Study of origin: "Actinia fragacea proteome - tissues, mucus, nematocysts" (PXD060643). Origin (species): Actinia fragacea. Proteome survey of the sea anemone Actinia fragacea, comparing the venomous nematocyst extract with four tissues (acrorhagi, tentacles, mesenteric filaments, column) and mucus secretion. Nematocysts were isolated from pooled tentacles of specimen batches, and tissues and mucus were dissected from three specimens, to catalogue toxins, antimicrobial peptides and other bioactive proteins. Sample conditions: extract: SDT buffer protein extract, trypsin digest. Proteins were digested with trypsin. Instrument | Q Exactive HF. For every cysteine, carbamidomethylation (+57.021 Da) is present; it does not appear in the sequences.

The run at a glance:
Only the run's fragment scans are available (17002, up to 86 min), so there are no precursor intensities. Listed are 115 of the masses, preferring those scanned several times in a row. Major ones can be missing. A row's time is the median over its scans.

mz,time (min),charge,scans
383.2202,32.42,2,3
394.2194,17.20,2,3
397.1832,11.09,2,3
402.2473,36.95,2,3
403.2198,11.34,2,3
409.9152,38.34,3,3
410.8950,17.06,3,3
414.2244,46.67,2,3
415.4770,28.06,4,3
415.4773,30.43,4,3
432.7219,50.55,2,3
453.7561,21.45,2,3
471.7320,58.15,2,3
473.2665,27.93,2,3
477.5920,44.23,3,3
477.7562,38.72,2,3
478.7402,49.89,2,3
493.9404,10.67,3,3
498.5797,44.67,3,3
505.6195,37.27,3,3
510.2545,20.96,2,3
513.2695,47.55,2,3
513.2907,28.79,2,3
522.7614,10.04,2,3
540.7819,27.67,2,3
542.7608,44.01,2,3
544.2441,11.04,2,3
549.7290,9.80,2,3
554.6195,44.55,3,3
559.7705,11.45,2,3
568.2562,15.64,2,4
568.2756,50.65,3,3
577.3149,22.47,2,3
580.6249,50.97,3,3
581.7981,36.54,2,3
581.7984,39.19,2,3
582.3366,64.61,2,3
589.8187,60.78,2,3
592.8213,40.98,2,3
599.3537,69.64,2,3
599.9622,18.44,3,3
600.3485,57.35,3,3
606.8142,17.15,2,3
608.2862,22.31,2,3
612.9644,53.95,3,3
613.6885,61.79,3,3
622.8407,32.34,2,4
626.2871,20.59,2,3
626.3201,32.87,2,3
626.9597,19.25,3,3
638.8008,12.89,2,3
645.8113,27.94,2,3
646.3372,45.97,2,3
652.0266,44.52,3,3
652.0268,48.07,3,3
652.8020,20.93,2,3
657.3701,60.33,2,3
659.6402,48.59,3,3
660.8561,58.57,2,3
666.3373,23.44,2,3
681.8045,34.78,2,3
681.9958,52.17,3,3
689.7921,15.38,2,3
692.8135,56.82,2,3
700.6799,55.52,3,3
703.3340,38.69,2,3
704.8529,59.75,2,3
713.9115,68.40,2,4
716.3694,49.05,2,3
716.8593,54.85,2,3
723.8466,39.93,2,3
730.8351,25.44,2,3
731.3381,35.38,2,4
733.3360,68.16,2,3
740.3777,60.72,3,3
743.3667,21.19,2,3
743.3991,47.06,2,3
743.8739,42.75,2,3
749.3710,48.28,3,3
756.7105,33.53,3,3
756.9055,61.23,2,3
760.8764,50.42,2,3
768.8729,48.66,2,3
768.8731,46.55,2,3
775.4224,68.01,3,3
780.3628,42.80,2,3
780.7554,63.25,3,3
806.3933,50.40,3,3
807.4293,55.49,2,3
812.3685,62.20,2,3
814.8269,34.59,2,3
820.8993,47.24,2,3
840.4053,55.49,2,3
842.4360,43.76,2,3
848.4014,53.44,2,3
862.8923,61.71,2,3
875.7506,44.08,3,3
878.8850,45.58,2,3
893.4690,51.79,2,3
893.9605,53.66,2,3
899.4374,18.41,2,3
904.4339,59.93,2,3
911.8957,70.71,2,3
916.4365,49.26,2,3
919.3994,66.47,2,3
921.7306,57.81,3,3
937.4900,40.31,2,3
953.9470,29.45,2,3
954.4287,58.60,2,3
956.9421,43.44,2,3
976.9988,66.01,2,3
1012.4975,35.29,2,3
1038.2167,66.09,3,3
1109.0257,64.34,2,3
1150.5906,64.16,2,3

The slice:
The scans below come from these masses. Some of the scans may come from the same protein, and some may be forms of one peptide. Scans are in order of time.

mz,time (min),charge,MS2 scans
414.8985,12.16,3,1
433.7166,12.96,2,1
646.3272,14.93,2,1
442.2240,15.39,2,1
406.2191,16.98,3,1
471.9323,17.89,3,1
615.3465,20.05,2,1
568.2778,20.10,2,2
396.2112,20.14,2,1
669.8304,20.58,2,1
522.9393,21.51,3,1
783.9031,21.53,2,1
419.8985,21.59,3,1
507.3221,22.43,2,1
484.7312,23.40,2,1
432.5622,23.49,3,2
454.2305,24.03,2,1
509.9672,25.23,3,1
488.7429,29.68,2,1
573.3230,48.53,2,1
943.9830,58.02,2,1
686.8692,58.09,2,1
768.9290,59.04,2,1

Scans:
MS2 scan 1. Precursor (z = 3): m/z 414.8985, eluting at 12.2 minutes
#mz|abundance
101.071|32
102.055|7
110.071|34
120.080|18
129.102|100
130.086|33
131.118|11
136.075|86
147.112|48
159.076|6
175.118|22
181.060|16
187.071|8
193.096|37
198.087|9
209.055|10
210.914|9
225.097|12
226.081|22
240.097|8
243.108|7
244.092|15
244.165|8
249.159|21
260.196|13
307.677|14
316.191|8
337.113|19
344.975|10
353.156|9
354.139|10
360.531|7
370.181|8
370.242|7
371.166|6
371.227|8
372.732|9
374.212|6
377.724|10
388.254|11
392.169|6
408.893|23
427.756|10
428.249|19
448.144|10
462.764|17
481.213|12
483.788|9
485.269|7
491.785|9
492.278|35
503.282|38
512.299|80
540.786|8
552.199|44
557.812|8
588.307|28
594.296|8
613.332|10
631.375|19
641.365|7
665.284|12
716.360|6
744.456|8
Peak identities:
a1	101.071
y1-H2O	129.102
y1-NH3	130.086
y1	147.112
b2-H2O	225.097
b2-NH3	226.081
b2	243.108
y2	260.196
y5-NH3(2+)	307.677
y5(2+)	316.191
b3-H2O	353.156
b3-NH3	354.139
y3-H2O	370.242
b3	371.166
y3-NH3	371.227
y6(2+)	372.732
y3	388.254
precursor-H2O(3+)	408.893
y7-H2O(2+)	427.756
y7-NH3(2+)	428.249
b4-H2O	481.213
y4-H2O	485.269
y8-H2O(2+)	491.785
y8-NH3(2+)	492.278
y4	503.282
y9(2+)	557.812
b5-H2O	594.296
y5	631.375
y6	744.456
Likeliest peptide: QNQQLKDQLK [99%]

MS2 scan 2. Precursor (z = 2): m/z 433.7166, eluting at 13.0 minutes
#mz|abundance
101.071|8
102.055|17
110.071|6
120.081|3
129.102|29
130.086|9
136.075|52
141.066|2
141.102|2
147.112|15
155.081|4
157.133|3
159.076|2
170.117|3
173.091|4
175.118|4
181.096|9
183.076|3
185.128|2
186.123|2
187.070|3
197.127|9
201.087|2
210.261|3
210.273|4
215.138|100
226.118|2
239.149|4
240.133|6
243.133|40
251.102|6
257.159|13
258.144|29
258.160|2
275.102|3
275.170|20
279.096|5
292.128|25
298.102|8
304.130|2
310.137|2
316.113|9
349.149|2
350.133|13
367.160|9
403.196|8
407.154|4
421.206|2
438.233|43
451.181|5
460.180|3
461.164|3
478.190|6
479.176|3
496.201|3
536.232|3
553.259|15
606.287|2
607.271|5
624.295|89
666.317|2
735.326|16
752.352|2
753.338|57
Peak identities:
Imm-Q	101.071
Imm-E	102.055
y1-H2O	129.102
y1-NH3	130.086
Imm-Y	136.075
y1	147.112
int AD-CO	159.076
int EA-CO	173.091
int EA-H2O	183.076
int AD	187.070
int EA	201.087
a2	215.138
b2	243.133
int DY-CO	251.102
y2-H2O	257.159
y2-NH3	258.144
y2	275.170
int DY	279.096
int YQ	292.128
int EAD-H2O	298.102
int EAD	316.113
int ADY	350.133
int DYQ	407.154
y3-NH3	421.206
y3	438.233
int ADYQ	478.190
int EADY	479.176
y4-NH3	536.232
y4	553.259
y5-H2O	606.287
y5-NH3	607.271
y5	624.295
y6-H2O	735.326
y6	753.338
Likeliest peptide: LEADYQK [99%]

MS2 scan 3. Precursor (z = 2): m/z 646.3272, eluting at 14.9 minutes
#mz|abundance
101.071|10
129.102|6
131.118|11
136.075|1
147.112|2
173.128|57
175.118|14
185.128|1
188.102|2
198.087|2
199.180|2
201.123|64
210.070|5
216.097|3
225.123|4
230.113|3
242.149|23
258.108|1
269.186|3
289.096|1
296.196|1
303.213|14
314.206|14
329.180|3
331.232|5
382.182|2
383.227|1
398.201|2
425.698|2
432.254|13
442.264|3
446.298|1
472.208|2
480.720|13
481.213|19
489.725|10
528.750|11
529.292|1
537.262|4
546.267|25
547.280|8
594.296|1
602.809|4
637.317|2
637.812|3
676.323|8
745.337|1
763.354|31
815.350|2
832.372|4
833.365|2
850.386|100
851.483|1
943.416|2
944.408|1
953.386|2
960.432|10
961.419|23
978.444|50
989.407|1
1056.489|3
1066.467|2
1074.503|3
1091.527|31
Peak identities:
Imm-Q	101.071
a2	173.128
y1	175.118
int QS-CO	188.102
int QS-H2O	198.087
b2	201.123
int QS	216.097
int LQ	242.149
b3-H2O	296.196
y2	303.213
b3	314.206
int LQS	329.180
y6(2+)	382.182
y7(2+)	425.698
y3	432.254
b4	442.264
y8-H2O(2+)	480.720
y8-NH3(2+)	481.213
y8(2+)	489.725
b5	529.292
y9-H2O(2+)	537.262
y9(2+)	546.267
y4	547.280
y10-NH3(2+)	594.296
y10(2+)	602.809
precursor-H2O(2+)	637.317
precursor-NH3(2+)	637.812
y5	676.323
y6-H2O	745.337
y6	763.354
y7-H2O	832.372
y7-NH3	833.365
y7	850.386
y8-H2O	960.432
y8-NH3	961.419
y8	978.444
y9-NH3	1074.503
y9	1091.527
Likeliest peptide: SLLQSSEDEKR [99%]

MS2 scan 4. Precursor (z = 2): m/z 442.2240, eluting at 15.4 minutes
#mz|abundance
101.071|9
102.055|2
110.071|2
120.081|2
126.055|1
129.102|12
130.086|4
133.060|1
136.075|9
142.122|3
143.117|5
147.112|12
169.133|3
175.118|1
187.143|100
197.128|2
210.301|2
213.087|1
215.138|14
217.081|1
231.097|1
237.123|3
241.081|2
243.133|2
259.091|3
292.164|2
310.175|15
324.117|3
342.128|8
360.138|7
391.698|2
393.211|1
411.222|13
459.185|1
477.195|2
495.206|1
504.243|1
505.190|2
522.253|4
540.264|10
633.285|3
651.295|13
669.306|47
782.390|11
Peak identities:
Imm-E	102.055
y1-H2O	129.102
y1-NH3	130.086
Imm-Y	136.075
y1	147.112
a2	187.143
b2-H2O	197.128
int ET-H2O	213.087
b2	215.138
int ET	231.097
int EE-H2O	241.081
int LE	243.133
int EE	259.091
y2-H2O	292.164
y2	310.175
int EET-H2O	342.128
int EET	360.138
y6(2+)	391.698
y3-H2O	393.211
y3	411.222
y4-H2O	522.253
y4	540.264
y5-H2O	651.295
y5	669.306
y6	782.390
Likeliest peptide: TLEETYK [99%]

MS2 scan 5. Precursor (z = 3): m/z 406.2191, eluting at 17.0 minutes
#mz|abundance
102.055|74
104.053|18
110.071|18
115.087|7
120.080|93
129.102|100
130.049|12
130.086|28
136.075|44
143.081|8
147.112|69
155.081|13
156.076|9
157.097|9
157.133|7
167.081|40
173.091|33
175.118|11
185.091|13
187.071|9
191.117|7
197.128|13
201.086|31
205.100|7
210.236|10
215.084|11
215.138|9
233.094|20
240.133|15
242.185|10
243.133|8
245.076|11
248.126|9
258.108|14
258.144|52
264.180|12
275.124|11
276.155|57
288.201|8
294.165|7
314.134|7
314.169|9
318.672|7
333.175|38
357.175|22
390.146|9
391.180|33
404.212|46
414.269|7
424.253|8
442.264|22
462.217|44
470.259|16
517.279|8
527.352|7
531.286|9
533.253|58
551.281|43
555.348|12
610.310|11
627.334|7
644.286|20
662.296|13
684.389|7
Peak identities:
Imm-E	102.055
y1-H2O	129.102
y1-NH3	130.086
y1	147.112
b2	242.185
int AAD	258.108
y2-H2O	258.144
y2	276.155
int AEL	314.169
y3	391.180
a4	414.269
b4-H2O	424.253
b4	442.264
y4	462.217
a5	527.352
y5	533.253
b5	555.348
y6-H2O	644.286
y6	662.296
b6	684.389
Likeliest peptide: LKAELEAADEK [99%]

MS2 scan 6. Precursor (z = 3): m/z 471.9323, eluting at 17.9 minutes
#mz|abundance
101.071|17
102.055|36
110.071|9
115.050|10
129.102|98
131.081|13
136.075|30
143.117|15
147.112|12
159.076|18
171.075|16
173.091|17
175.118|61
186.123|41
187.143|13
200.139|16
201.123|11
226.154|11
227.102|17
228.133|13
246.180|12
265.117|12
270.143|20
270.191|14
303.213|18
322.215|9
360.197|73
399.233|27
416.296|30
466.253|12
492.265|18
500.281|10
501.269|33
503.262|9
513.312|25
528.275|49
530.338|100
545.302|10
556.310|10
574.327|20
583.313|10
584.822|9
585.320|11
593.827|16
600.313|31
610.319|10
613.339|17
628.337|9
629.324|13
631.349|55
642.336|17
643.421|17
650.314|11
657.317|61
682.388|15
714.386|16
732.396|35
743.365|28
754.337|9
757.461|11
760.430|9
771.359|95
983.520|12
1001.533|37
Peak identities:
Imm-E	102.055
y1	175.118
y3-NH3(2+)	200.139
b2	270.191
y2	303.213
y5(2+)	322.215
b3	399.233
y3	416.296
precursor-NH3(3+)	466.253
a4	500.281
y4-NH3	513.312
b4	528.275
y4	530.338
a5	629.324
y5	643.421
b5	657.317
a6	743.365
b6-NH3	754.337
y6	757.461
b6	771.359
Likeliest peptide: RLEEENINLKR [99%]

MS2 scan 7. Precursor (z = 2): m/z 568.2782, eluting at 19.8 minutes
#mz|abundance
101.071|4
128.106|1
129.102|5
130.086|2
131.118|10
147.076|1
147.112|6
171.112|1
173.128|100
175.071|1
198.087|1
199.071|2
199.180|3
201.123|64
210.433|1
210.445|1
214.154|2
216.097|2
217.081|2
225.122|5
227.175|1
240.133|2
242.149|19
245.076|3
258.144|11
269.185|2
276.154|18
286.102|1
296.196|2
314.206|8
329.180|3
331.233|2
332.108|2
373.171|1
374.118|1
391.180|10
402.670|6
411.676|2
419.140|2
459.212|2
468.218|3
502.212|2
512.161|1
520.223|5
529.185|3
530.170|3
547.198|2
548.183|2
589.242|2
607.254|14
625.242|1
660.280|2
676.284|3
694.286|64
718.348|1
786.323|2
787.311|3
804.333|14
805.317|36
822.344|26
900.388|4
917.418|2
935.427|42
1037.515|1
Relative to scan 3, the neutral mass is about 156.10 Da lighter. The peaks in common include scan 3's b2 and b3. Moved by the same mass: scan 3's y2 to 147.112 (y1 here), y3 to 276.154 (y2 here), y4 to 391.180 (y3 here), y5 to 520.223 (y4 here), y6 to 607.254 (y5 here).
Peak identities:
Imm-Q	101.071
y1-H2O	129.102
y1-NH3	130.086
int SS-CO	147.076
y1	147.112
a2	173.128
int SS	175.071
int QS-H2O	198.087
int SE-H2O	199.071
int LL-CO	199.180
b2	201.123
int LQ-CO	214.154
int QS	216.097
int SE	217.081
int LL	227.175
int LQ	242.149
int ED	245.076
y2-H2O	258.144
y2	276.154
b3-H2O	296.196
b3	314.206
int LQS	329.180
int SED	332.108
y3-H2O	373.171
int EDE	374.118
y3	391.180
y7-H2O(2+)	402.670
y7(2+)	411.676
int SSED	419.140
y8-H2O(2+)	459.212
y8(2+)	468.218
y4-H2O	502.212
y4	520.223
y5-H2O	589.242
y5	607.254
y6	694.286
y7-H2O	804.333
y7-NH3	805.317
y7	822.344
y8-H2O	917.418
y8	935.427
Likeliest peptide: SLLQSSEDEK [99%]

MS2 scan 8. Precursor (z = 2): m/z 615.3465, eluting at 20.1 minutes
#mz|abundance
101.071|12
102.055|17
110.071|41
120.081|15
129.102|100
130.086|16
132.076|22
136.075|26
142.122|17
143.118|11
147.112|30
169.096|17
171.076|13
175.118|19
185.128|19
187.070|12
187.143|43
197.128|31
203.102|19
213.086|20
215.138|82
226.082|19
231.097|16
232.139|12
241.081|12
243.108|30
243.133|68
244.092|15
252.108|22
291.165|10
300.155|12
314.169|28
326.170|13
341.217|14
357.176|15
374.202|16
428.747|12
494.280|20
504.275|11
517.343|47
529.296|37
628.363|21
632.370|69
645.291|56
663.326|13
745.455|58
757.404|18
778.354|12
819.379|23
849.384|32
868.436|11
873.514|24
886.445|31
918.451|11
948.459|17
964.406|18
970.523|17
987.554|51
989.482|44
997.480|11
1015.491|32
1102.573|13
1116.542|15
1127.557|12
Peak identities:
Imm-Q	101.071
Imm-E	102.055
y1-H2O	129.102
y1-NH3	130.086
y1	147.112
a2	215.138
b2	243.133
b3	357.176
y7-NH3(2+)	428.747
y8(2+)	494.280
y4	517.343
y5	632.370
y6	745.455
y7	873.514
y8-NH3	970.523
y8	987.554
Likeliest peptide: LENQIDTLRK [99%]

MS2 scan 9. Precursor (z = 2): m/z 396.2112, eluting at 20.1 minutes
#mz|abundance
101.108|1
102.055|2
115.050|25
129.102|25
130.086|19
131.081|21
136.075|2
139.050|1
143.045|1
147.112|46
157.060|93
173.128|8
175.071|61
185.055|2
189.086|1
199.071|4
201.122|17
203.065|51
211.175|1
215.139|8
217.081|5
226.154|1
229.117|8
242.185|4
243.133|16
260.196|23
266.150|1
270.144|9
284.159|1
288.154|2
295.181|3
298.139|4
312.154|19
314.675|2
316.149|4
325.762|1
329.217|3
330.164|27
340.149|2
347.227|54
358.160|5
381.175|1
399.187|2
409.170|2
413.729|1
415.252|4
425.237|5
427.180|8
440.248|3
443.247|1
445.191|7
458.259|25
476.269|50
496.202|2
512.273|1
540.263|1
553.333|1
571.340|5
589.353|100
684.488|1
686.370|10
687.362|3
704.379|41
Peak identities:
Imm-K	101.108
Imm-E	102.055
y1-H2O	129.102
y1-NH3	130.086
y1	147.112
int SL-CO	173.128
a2	175.071
b2-H2O	185.055
int ES-CO	189.086
int ES-H2O	199.071
int SL	201.122
b2	203.065
int LE-CO	215.139
int ES	217.081
int DL	229.117
y2-H2O	242.185
int LE	243.133
y2	260.196
a3	288.154
y5(2+)	295.181
b3-H2O	298.139
int LES-H2O	312.154
b3	316.149
y3-H2O	329.217
int LES	330.164
int DLE-H2O	340.149
y3	347.227
int DLE	358.160
b4-H2O	427.180
int LESL	443.247
b4	445.191
y4-H2O	458.259
y4	476.269
y5-H2O	571.340
y5	589.353
y6-H2O	686.370
y6	704.379
Likeliest peptide: SDLESLK [99%]

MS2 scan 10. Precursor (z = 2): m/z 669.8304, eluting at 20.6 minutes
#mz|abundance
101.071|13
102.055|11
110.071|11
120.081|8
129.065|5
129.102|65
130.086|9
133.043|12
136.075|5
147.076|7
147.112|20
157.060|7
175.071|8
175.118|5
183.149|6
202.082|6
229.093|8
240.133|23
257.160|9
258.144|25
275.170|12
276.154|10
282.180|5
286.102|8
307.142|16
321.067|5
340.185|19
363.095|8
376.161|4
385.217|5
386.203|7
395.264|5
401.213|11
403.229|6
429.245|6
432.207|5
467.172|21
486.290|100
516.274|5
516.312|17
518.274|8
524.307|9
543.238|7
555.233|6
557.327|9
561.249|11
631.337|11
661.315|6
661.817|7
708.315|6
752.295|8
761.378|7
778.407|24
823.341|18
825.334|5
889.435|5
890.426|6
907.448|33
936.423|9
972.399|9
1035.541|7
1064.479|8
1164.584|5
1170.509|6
Peak identities:
Imm-Q	101.071
Imm-E	102.055
Imm-F	120.081
y1-H2O	129.102
y1-NH3	130.086
a2	147.076
y1	147.112
b2-H2O	157.060
b2	175.071
y2-H2O	257.160
y2-NH3	258.144
y2	275.170
b3-H2O	286.102
y3-H2O	385.217
y3-NH3	386.203
y3	403.229
b4	432.207
y4	516.312
y8(2+)	518.274
b5-H2O	543.238
b5	561.249
y5	631.337
precursor-NH3(2+)	661.315
precursor-NH3(2+) M+1	661.817
b6	708.315
y6-NH3	761.378
y6	778.407
b7	823.341
y7-H2O	889.435
y7-NH3	890.426
y7	907.448
b8	936.423
y8	1035.541
b9	1064.479
y9	1164.584
Likeliest peptide: SSEKEFDLQQK [99%]

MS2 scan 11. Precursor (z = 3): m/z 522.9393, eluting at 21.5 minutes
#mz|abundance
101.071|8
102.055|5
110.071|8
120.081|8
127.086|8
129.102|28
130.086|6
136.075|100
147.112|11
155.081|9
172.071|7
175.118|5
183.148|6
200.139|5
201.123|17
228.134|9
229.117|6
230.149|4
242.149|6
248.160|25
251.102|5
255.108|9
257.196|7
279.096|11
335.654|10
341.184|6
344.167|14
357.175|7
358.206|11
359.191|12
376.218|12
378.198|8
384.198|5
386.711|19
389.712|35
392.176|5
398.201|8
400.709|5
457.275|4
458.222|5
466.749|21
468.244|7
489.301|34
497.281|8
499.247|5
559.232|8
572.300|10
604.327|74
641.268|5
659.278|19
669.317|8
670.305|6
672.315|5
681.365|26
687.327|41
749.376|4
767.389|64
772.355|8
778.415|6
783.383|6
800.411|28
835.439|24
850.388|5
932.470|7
Peak identities:
Imm-Q	101.071
Imm-E	102.055
b2(2+)	129.102
y1-NH3	130.086
Imm-Y	136.075
y1	147.112
int KA	200.139
int DL-CO	201.123
int DL	229.117
y2-H2O	230.149
int LQ	242.149
y2	248.160
int YD-CO	251.102
b2	257.196
int YD	279.096
b6-NH3(2+)	335.654
b6(2+)	344.167
int DLQ	357.175
y3-H2O	358.206
y3-NH3	359.191
y3	376.218
y6(2+)	384.198
int DLY	392.176
b7(2+)	400.709
b4	457.275
int DLQT	458.222
y4	489.301
b5	572.300
y5	604.327
b6-H2O	669.317
b6-NH3	670.305
b6	687.327
y6-H2O	749.376
y6	767.389
b7-NH3	783.383
b7	800.411
Likeliest peptide: KKAEDDLYDLQTK [99%]

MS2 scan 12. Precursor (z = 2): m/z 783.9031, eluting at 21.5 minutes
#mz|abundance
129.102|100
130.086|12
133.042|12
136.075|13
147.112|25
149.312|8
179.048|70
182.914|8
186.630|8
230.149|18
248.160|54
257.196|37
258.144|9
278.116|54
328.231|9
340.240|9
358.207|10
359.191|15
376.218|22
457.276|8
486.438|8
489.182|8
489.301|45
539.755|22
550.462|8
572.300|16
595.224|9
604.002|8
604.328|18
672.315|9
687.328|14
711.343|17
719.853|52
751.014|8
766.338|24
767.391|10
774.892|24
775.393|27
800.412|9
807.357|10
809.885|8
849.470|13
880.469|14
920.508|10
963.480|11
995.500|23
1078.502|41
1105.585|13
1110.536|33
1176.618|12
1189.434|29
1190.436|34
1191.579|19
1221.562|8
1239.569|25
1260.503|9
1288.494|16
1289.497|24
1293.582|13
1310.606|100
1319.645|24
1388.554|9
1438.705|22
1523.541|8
The same neutral mass as scan 11, at another charge and at about the same time. The peaks in common include scan 11's b6, b7, y1, y2, y3, y4, y5 and y6.
Peak identities:
y1-H2O	129.102
y1-NH3	130.086
Imm-Y	136.075
y1	147.112
y2-H2O	230.149
y2	248.160
b2	257.196
b3	328.231
y3-H2O	358.207
y3-NH3	359.191
y3	376.218
b4	457.276
y4	489.301
b9(2+)	539.755
b5	572.300
y5	604.328
b6	687.328
y12-NH3(2+)	711.343
y12(2+)	719.853
y6	767.391
precursor-H2O(2+)	774.892
precursor-NH3(2+)	775.393
b7	800.412
y7	880.469
b8	963.480
y8	995.500
b9	1078.502
y9	1110.536
b10	1191.579
y10-H2O	1221.562
y10	1239.569
y11-NH3	1293.582
y11	1310.606
b11	1319.645
y12	1438.705
Likeliest peptide: KKAEDDLYDLQTK [99%]

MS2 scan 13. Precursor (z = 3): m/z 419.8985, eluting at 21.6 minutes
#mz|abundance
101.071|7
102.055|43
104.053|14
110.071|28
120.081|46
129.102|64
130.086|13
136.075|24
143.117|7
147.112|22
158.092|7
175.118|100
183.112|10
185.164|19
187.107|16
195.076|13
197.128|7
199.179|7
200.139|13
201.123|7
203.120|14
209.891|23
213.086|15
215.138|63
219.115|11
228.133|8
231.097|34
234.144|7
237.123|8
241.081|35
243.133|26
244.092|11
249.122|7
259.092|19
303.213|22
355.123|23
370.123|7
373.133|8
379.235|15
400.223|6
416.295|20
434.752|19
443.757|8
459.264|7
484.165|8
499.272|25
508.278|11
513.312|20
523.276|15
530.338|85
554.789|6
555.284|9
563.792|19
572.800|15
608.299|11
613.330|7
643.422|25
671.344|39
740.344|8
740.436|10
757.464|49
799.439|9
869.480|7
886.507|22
Against scan 6, the neutral mass is about 156.10 Da lighter. The peaks in common include that scan's y1, y2, y3, y4, y5 and y6. Shifted by that mass: that scan's b3 to 243.133 (b2 here).
Peak identities:
Imm-E	102.055
y1-NH3	158.092
y1	175.118
y3-NH3(2+)	200.139
a2	215.138
int NI	228.133
int EE-CO	231.097
int EE-H2O	241.081
b2	243.133
int EN	244.092
int EE	259.092
y2	303.213
int EEN-H2O	355.123
int EEN	373.133
y6(2+)	379.235
y3	416.295
y7-H2O(2+)	434.752
y7(2+)	443.757
y8-H2O(2+)	499.272
y8(2+)	508.278
y4-NH3	513.312
y4	530.338
y9-H2O(2+)	563.792
y9(2+)	572.800
y5	643.422
y6-NH3	740.436
y6	757.464
y7-NH3	869.480
y7	886.507
Likeliest peptide: LEEENINLKR [99%]

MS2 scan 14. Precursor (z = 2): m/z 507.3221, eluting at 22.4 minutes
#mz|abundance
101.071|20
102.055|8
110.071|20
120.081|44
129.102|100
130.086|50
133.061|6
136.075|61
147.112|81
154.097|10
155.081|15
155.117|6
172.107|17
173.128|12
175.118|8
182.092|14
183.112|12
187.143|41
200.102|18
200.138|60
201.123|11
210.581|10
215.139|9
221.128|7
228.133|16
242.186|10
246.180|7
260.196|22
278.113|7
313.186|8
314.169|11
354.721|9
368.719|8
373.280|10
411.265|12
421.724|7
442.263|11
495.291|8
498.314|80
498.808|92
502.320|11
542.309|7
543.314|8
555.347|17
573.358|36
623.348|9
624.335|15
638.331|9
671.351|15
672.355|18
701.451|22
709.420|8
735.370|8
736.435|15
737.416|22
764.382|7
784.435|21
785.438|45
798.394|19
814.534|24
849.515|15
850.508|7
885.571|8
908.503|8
Peak identities:
a1	101.071
Imm-E	102.055
y1-H2O	129.102
y1-NH3	130.086
y1	147.112
a2	172.107
b2-H2O	182.092
b2	200.102
int KA	200.138
y2-H2O	242.186
y2	260.196
b3	313.186
int AEL	314.169
b7-H2O(2+)	368.719
y3	373.280
int LKAE	442.263
b5-NH3	495.291
precursor-H2O(2+)	498.314
precursor-NH3(2+)	498.808
y4	502.320
y5-H2O	555.347
y5	573.358
b6-H2O	623.348
b6-NH3	624.335
y6	701.451
b7-H2O	736.435
b7-NH3	737.416
y7	814.534
b8-H2O	849.515
b8-NH3	850.508
y8	885.571
Likeliest peptide: QALKAELLK [99%]

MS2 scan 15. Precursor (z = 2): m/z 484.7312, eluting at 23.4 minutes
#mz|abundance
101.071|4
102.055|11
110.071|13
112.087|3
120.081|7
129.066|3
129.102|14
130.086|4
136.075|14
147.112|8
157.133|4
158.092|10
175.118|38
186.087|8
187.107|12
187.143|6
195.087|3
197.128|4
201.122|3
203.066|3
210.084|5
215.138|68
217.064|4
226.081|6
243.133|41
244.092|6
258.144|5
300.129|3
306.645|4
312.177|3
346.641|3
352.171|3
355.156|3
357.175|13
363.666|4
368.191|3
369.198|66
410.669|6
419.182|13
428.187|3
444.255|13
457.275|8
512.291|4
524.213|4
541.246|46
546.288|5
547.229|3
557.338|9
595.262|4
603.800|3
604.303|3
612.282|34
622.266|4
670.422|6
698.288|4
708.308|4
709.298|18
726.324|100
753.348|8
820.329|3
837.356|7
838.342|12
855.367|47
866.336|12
Peak identities:
int AG-CO	101.071
Imm-E	102.055
Imm-H	110.071
Imm-R-NH3	112.087
int AG	129.066
y1-NH3	158.092
y1	175.118
int NA	186.087
int GH	195.087
a2	215.138
int EN-H2O	226.081
b2	243.133
int EN	244.092
y6(2+)	306.645
y2	312.177
y3-NH3	352.171
y7-NH3(2+)	355.156
b3	357.175
y7(2+)	363.666
y3	369.198
y8-H2O(2+)	419.182
y8(2+)	428.187
y5	541.246
y6-NH3	595.262
y6	612.282
y7-H2O	708.308
y7-NH3	709.298
y7	726.324
y8-H2O	837.356
y8-NH3	838.342
y8	855.367
Likeliest peptide: IENAGDGHR [99%]

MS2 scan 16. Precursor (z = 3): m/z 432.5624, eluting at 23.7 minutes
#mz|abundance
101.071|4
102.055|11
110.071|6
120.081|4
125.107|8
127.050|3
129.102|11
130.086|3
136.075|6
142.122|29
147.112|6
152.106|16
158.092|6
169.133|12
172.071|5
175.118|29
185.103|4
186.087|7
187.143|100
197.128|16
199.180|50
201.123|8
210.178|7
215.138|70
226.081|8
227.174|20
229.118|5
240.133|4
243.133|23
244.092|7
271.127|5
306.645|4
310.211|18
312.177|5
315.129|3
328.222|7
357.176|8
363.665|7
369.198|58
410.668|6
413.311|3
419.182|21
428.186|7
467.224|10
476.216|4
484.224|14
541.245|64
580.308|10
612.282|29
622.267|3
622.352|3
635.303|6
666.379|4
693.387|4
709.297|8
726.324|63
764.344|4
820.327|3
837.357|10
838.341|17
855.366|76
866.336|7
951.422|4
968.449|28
Against scan 15, the neutral mass is about 327.22 Da heavier. The peaks in common include that scan's y3, y5, y6, y6(2+), y7, y7(2+), y8 and y8(2+).
Peak identities:
Imm-E	102.055
Imm-H	110.071
y1-NH3	158.092
y1	175.118
y3(2+)	185.103
int NA	186.087
a2	187.143
b2-H2O	197.128
int II-CO	199.180
b2	215.138
int EN-H2O	226.081
int II	227.174
int IE	243.133
int EN	244.092
y5(2+)	271.127
y6(2+)	306.645
b3-H2O	310.211
y2	312.177
int ENA	315.129
b3	328.222
int IEN	357.176
y7(2+)	363.665
y3	369.198
y8-H2O(2+)	419.182
y8(2+)	428.186
y9-NH3(2+)	476.216
y4	484.224
y5	541.245
y6	612.282
b6-H2O	666.379
y7-NH3	709.297
y7	726.324
y8-H2O	837.357
y8-NH3	838.341
y8	855.366
y9-NH3	951.422
y9	968.449
Likeliest peptide: LTIIENAGDGHR [99%]

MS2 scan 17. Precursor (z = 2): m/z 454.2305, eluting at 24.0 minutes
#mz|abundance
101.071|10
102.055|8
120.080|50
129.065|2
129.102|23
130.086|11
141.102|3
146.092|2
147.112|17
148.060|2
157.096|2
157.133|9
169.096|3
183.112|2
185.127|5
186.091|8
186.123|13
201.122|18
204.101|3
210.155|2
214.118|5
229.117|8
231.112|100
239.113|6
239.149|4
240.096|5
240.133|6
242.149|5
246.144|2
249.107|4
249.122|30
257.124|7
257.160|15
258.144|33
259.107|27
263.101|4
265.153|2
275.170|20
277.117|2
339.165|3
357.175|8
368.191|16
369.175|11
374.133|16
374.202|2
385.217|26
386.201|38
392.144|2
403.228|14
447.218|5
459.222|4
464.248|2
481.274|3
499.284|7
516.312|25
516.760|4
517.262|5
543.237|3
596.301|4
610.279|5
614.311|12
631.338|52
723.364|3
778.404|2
Compared with scan 10, the neutral mass is about 431.20 Da lighter. Recurring here: scan 10's y1, y2, y3, y4, y5 and y6. Shifted by that mass: that scan's b6 to 277.117 (b2 here), b7 to 392.144 (b3 here).
Peak identities:
Imm-Q	101.071
a1	102.055
Imm-F	120.080
y1-H2O	129.102
y1-NH3	130.086
y1	147.112
int DL-CO	201.122
int DL	229.117
int LQ	242.149
a2	249.122
int QQ	257.124
y2-H2O	257.160
y2-NH3	258.144
b2-H2O	259.107
int FD	263.101
y2	275.170
b2	277.117
int DLQ	357.175
b3-H2O	374.133
y3-H2O	385.217
y3-NH3	386.201
b3	392.144
y3	403.228
y4-NH3	499.284
y4	516.312
y5-NH3	614.311
y5	631.338
y6	778.404
Likeliest peptide: EFDLQQK [99%]

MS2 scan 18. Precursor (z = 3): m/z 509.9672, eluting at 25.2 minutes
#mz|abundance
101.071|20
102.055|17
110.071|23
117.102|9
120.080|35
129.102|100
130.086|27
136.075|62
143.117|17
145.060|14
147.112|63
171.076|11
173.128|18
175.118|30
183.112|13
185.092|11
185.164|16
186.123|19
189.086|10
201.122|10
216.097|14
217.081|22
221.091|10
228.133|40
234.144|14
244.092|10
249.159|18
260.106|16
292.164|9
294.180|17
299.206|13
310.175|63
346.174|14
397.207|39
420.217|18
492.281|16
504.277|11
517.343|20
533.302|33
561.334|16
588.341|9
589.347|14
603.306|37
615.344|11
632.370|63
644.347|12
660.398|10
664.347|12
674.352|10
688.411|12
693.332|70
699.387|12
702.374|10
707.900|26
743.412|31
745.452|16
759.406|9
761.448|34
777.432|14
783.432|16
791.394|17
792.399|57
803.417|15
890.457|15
Relative to scan 8, this peptide measures about 298.20 Da heavier. Recurring here: that scan's y1, y4, y5 and y6.
Peak identities:
Imm-Q	101.071
Imm-E	102.055
y1-H2O	129.102
y1-NH3	130.086
a2	143.117
y1	147.112
b3	299.206
y4	517.343
y10(2+)	615.344
y5	632.370
y12-NH3(2+)	699.387
y12(2+)	707.900
y6	745.452
b7	783.432
Likeliest peptide: IGKLENQIDTLRK [99%]

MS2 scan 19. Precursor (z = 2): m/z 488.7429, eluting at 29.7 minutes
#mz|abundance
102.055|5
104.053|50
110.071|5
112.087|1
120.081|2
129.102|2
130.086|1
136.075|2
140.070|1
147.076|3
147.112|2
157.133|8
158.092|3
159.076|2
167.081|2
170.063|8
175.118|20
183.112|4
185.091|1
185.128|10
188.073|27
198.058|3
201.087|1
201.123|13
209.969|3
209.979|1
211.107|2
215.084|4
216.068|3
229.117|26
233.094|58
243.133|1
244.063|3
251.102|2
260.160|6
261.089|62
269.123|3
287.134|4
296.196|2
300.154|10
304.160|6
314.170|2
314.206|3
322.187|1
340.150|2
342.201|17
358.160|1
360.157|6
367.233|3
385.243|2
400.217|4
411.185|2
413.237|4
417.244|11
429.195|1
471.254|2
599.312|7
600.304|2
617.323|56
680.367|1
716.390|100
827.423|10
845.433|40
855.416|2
Peak identities:
Imm-E	102.055
Imm-M	104.053
Imm-R-NH3	112.087
int AL-CO	157.133
y1-NH3	158.092
y1	175.118
int AL	185.128
int EA	201.087
int EV-CO	201.123
int EV-H2O	211.107
int EV	229.117
a2	233.094
int LE	243.133
b2	261.089
y2-NH3	287.134
int VEA	300.154
y2	304.160
int EAL	314.170
int EVE-H2O	340.150
int EVE	358.160
b3	360.157
y3-NH3	400.217
int VEAL	413.237
y3	417.244
int EVEA	429.195
y4-NH3	471.254
y5-H2O	599.312
y5	617.323
y6	716.390
y7-H2O	827.423
y7	845.433
Likeliest peptide: MEVEALER [95%]

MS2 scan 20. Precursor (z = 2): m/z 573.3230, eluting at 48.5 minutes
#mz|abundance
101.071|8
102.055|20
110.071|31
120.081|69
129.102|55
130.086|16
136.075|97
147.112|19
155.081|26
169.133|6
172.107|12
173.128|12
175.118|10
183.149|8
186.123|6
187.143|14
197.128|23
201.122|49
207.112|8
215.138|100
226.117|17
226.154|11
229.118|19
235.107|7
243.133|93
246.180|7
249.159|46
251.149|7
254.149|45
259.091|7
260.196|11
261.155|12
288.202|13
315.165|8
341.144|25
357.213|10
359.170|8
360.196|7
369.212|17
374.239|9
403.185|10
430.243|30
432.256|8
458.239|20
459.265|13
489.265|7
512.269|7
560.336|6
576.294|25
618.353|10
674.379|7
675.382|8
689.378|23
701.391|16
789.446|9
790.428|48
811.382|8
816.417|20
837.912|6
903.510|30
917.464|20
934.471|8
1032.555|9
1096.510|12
Peak identities:
Imm-E	102.055
y1-H2O	129.102
y1-NH3	130.086
y1	147.112
a2	215.138
b2	243.133
y2	261.155
y3-NH3	357.213
y3	374.239
y4	489.265
y5	576.294
y6	689.378
y7	790.428
y8	903.510
y9	1032.555
Likeliest peptide: LEITISN[Deamidated]LNK [99%]

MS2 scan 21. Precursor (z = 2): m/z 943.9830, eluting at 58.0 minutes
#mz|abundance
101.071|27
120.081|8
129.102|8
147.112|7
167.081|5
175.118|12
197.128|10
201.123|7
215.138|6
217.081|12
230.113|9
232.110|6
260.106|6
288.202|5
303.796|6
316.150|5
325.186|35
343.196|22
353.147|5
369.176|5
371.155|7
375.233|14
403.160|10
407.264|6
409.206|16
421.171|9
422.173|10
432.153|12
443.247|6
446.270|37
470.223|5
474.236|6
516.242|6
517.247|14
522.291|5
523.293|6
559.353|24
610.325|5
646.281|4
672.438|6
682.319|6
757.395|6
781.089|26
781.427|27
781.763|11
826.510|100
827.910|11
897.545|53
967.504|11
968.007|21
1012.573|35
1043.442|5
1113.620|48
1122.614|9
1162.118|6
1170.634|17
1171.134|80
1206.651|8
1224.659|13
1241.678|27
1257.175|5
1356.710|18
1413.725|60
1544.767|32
Peak identities: no ion series assigned
Likeliest peptide: no peptide assigned

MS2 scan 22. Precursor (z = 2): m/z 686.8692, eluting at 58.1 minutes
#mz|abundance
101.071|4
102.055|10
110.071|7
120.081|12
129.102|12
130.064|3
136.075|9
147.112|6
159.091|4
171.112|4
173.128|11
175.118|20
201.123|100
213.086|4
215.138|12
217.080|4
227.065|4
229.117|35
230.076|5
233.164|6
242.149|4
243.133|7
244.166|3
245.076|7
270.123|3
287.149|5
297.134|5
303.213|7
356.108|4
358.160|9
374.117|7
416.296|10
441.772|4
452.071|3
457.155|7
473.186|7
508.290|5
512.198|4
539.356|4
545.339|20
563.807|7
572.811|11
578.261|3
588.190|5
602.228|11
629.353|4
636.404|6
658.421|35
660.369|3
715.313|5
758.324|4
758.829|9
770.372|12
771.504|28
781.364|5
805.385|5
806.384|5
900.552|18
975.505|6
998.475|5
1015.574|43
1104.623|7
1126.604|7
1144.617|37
Peak identities: no ion series assigned
Likeliest peptide: unknown

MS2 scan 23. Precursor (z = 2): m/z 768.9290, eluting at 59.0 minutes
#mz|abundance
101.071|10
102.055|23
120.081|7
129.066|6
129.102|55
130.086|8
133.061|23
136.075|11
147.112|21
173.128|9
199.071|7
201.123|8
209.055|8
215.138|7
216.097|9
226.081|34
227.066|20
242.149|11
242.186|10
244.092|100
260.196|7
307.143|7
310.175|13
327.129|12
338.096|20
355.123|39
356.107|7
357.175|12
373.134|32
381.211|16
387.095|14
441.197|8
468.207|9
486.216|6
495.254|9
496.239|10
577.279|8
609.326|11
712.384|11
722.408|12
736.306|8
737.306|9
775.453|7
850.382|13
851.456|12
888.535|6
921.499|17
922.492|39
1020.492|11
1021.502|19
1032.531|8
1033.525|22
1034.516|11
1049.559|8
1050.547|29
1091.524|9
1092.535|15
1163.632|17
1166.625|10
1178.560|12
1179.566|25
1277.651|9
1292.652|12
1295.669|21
Peak identities:
Imm-E	102.055
y1-H2O	129.102
y1-NH3	130.086
Imm-Y	136.075
y1	147.112
b2	242.186
y2	260.196
y12(2+)	712.384
y7	775.453
y8	888.535
y10	1166.625
b11	1277.651
y11	1295.669
Likeliest peptide: LKEDYLTVLSDLK [90%]

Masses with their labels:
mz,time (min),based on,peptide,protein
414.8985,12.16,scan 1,QNQQLKDQLK,Major antigen-like (A0A6P8ILG1)
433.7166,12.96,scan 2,LEADYQK,Major antigen-like (A0A6P8ILG1)
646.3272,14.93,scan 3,SLLQSSEDEKR,Major antigen-like (A0A6P8ILG1)
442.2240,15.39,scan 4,TLEETYK,Major antigen-like (A0A6P8ILG1)
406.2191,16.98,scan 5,LKAELEAADEK,Major antigen-like (A0A6P8ILG1)
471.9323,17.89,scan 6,RLEEENINLKR,Major antigen-like (A0A6P8ILG1)
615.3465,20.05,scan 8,LENQIDTLRK,Major antigen-like (A0A6P8ILG1)
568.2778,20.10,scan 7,SLLQSSEDEK,Major antigen-like (A0A6P8ILG1)
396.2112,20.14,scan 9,SDLESLK,Major antigen-like (A0A6P8ILG1)
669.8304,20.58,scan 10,SSEKEFDLQQK,Major antigen-like (A0A6P8ILG1)
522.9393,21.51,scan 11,KKAEDDLYDLQTK,Major antigen-like (A0A6P8ILG1)
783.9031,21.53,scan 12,KKAEDDLYDLQTK,Major antigen-like (A0A6P8ILG1)
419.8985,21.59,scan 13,LEEENINLKR,Major antigen-like (A0A6P8ILG1)
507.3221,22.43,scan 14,QALKAELLK,Major antigen-like (A0A6P8ILG1)
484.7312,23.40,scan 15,IENAGDGHR,Major antigen-like (A0A6P8ILG1)
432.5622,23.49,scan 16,LTIIENAGDGHR,Major antigen-like (A0A6P8ILG1)
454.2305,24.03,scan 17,EFDLQQK,Major antigen-like (A0A6P8ILG1)
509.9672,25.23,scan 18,IGKLENQIDTLRK,Major antigen-like (A0A6P8ILG1)
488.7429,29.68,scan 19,MEVEALER,Major antigen-like (A0A6P8ILG1)
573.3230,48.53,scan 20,LEITISN[Deamidated]LNK,Major antigen-like (A0A6P8ILG1)
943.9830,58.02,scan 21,not assigned,-
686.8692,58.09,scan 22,not assigned,-
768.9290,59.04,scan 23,LKEDYLTVLSDLK,Major antigen-like (A0A6P8ILG1)

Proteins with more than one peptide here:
- Scans 1, 2, 3, 4, 5, 6, 7, 8, 9, 10, 11, 12, 13, 14, 15, 16, 17, 18, 19, 20 and 23: 20 peptides of Major antigen-like (LOC116302485, A0A6P8ILG1, Actinia tenebrosa). These scans cover residues 773-783, 883-893, 937-972, 1121-1133, 1190-1196, 1205-1214, 1261-1267, 1301-1309, 1361-1368, 1566-1577, 1582-1592, 1604-1614 and 1657-1663 of its 2835 residues.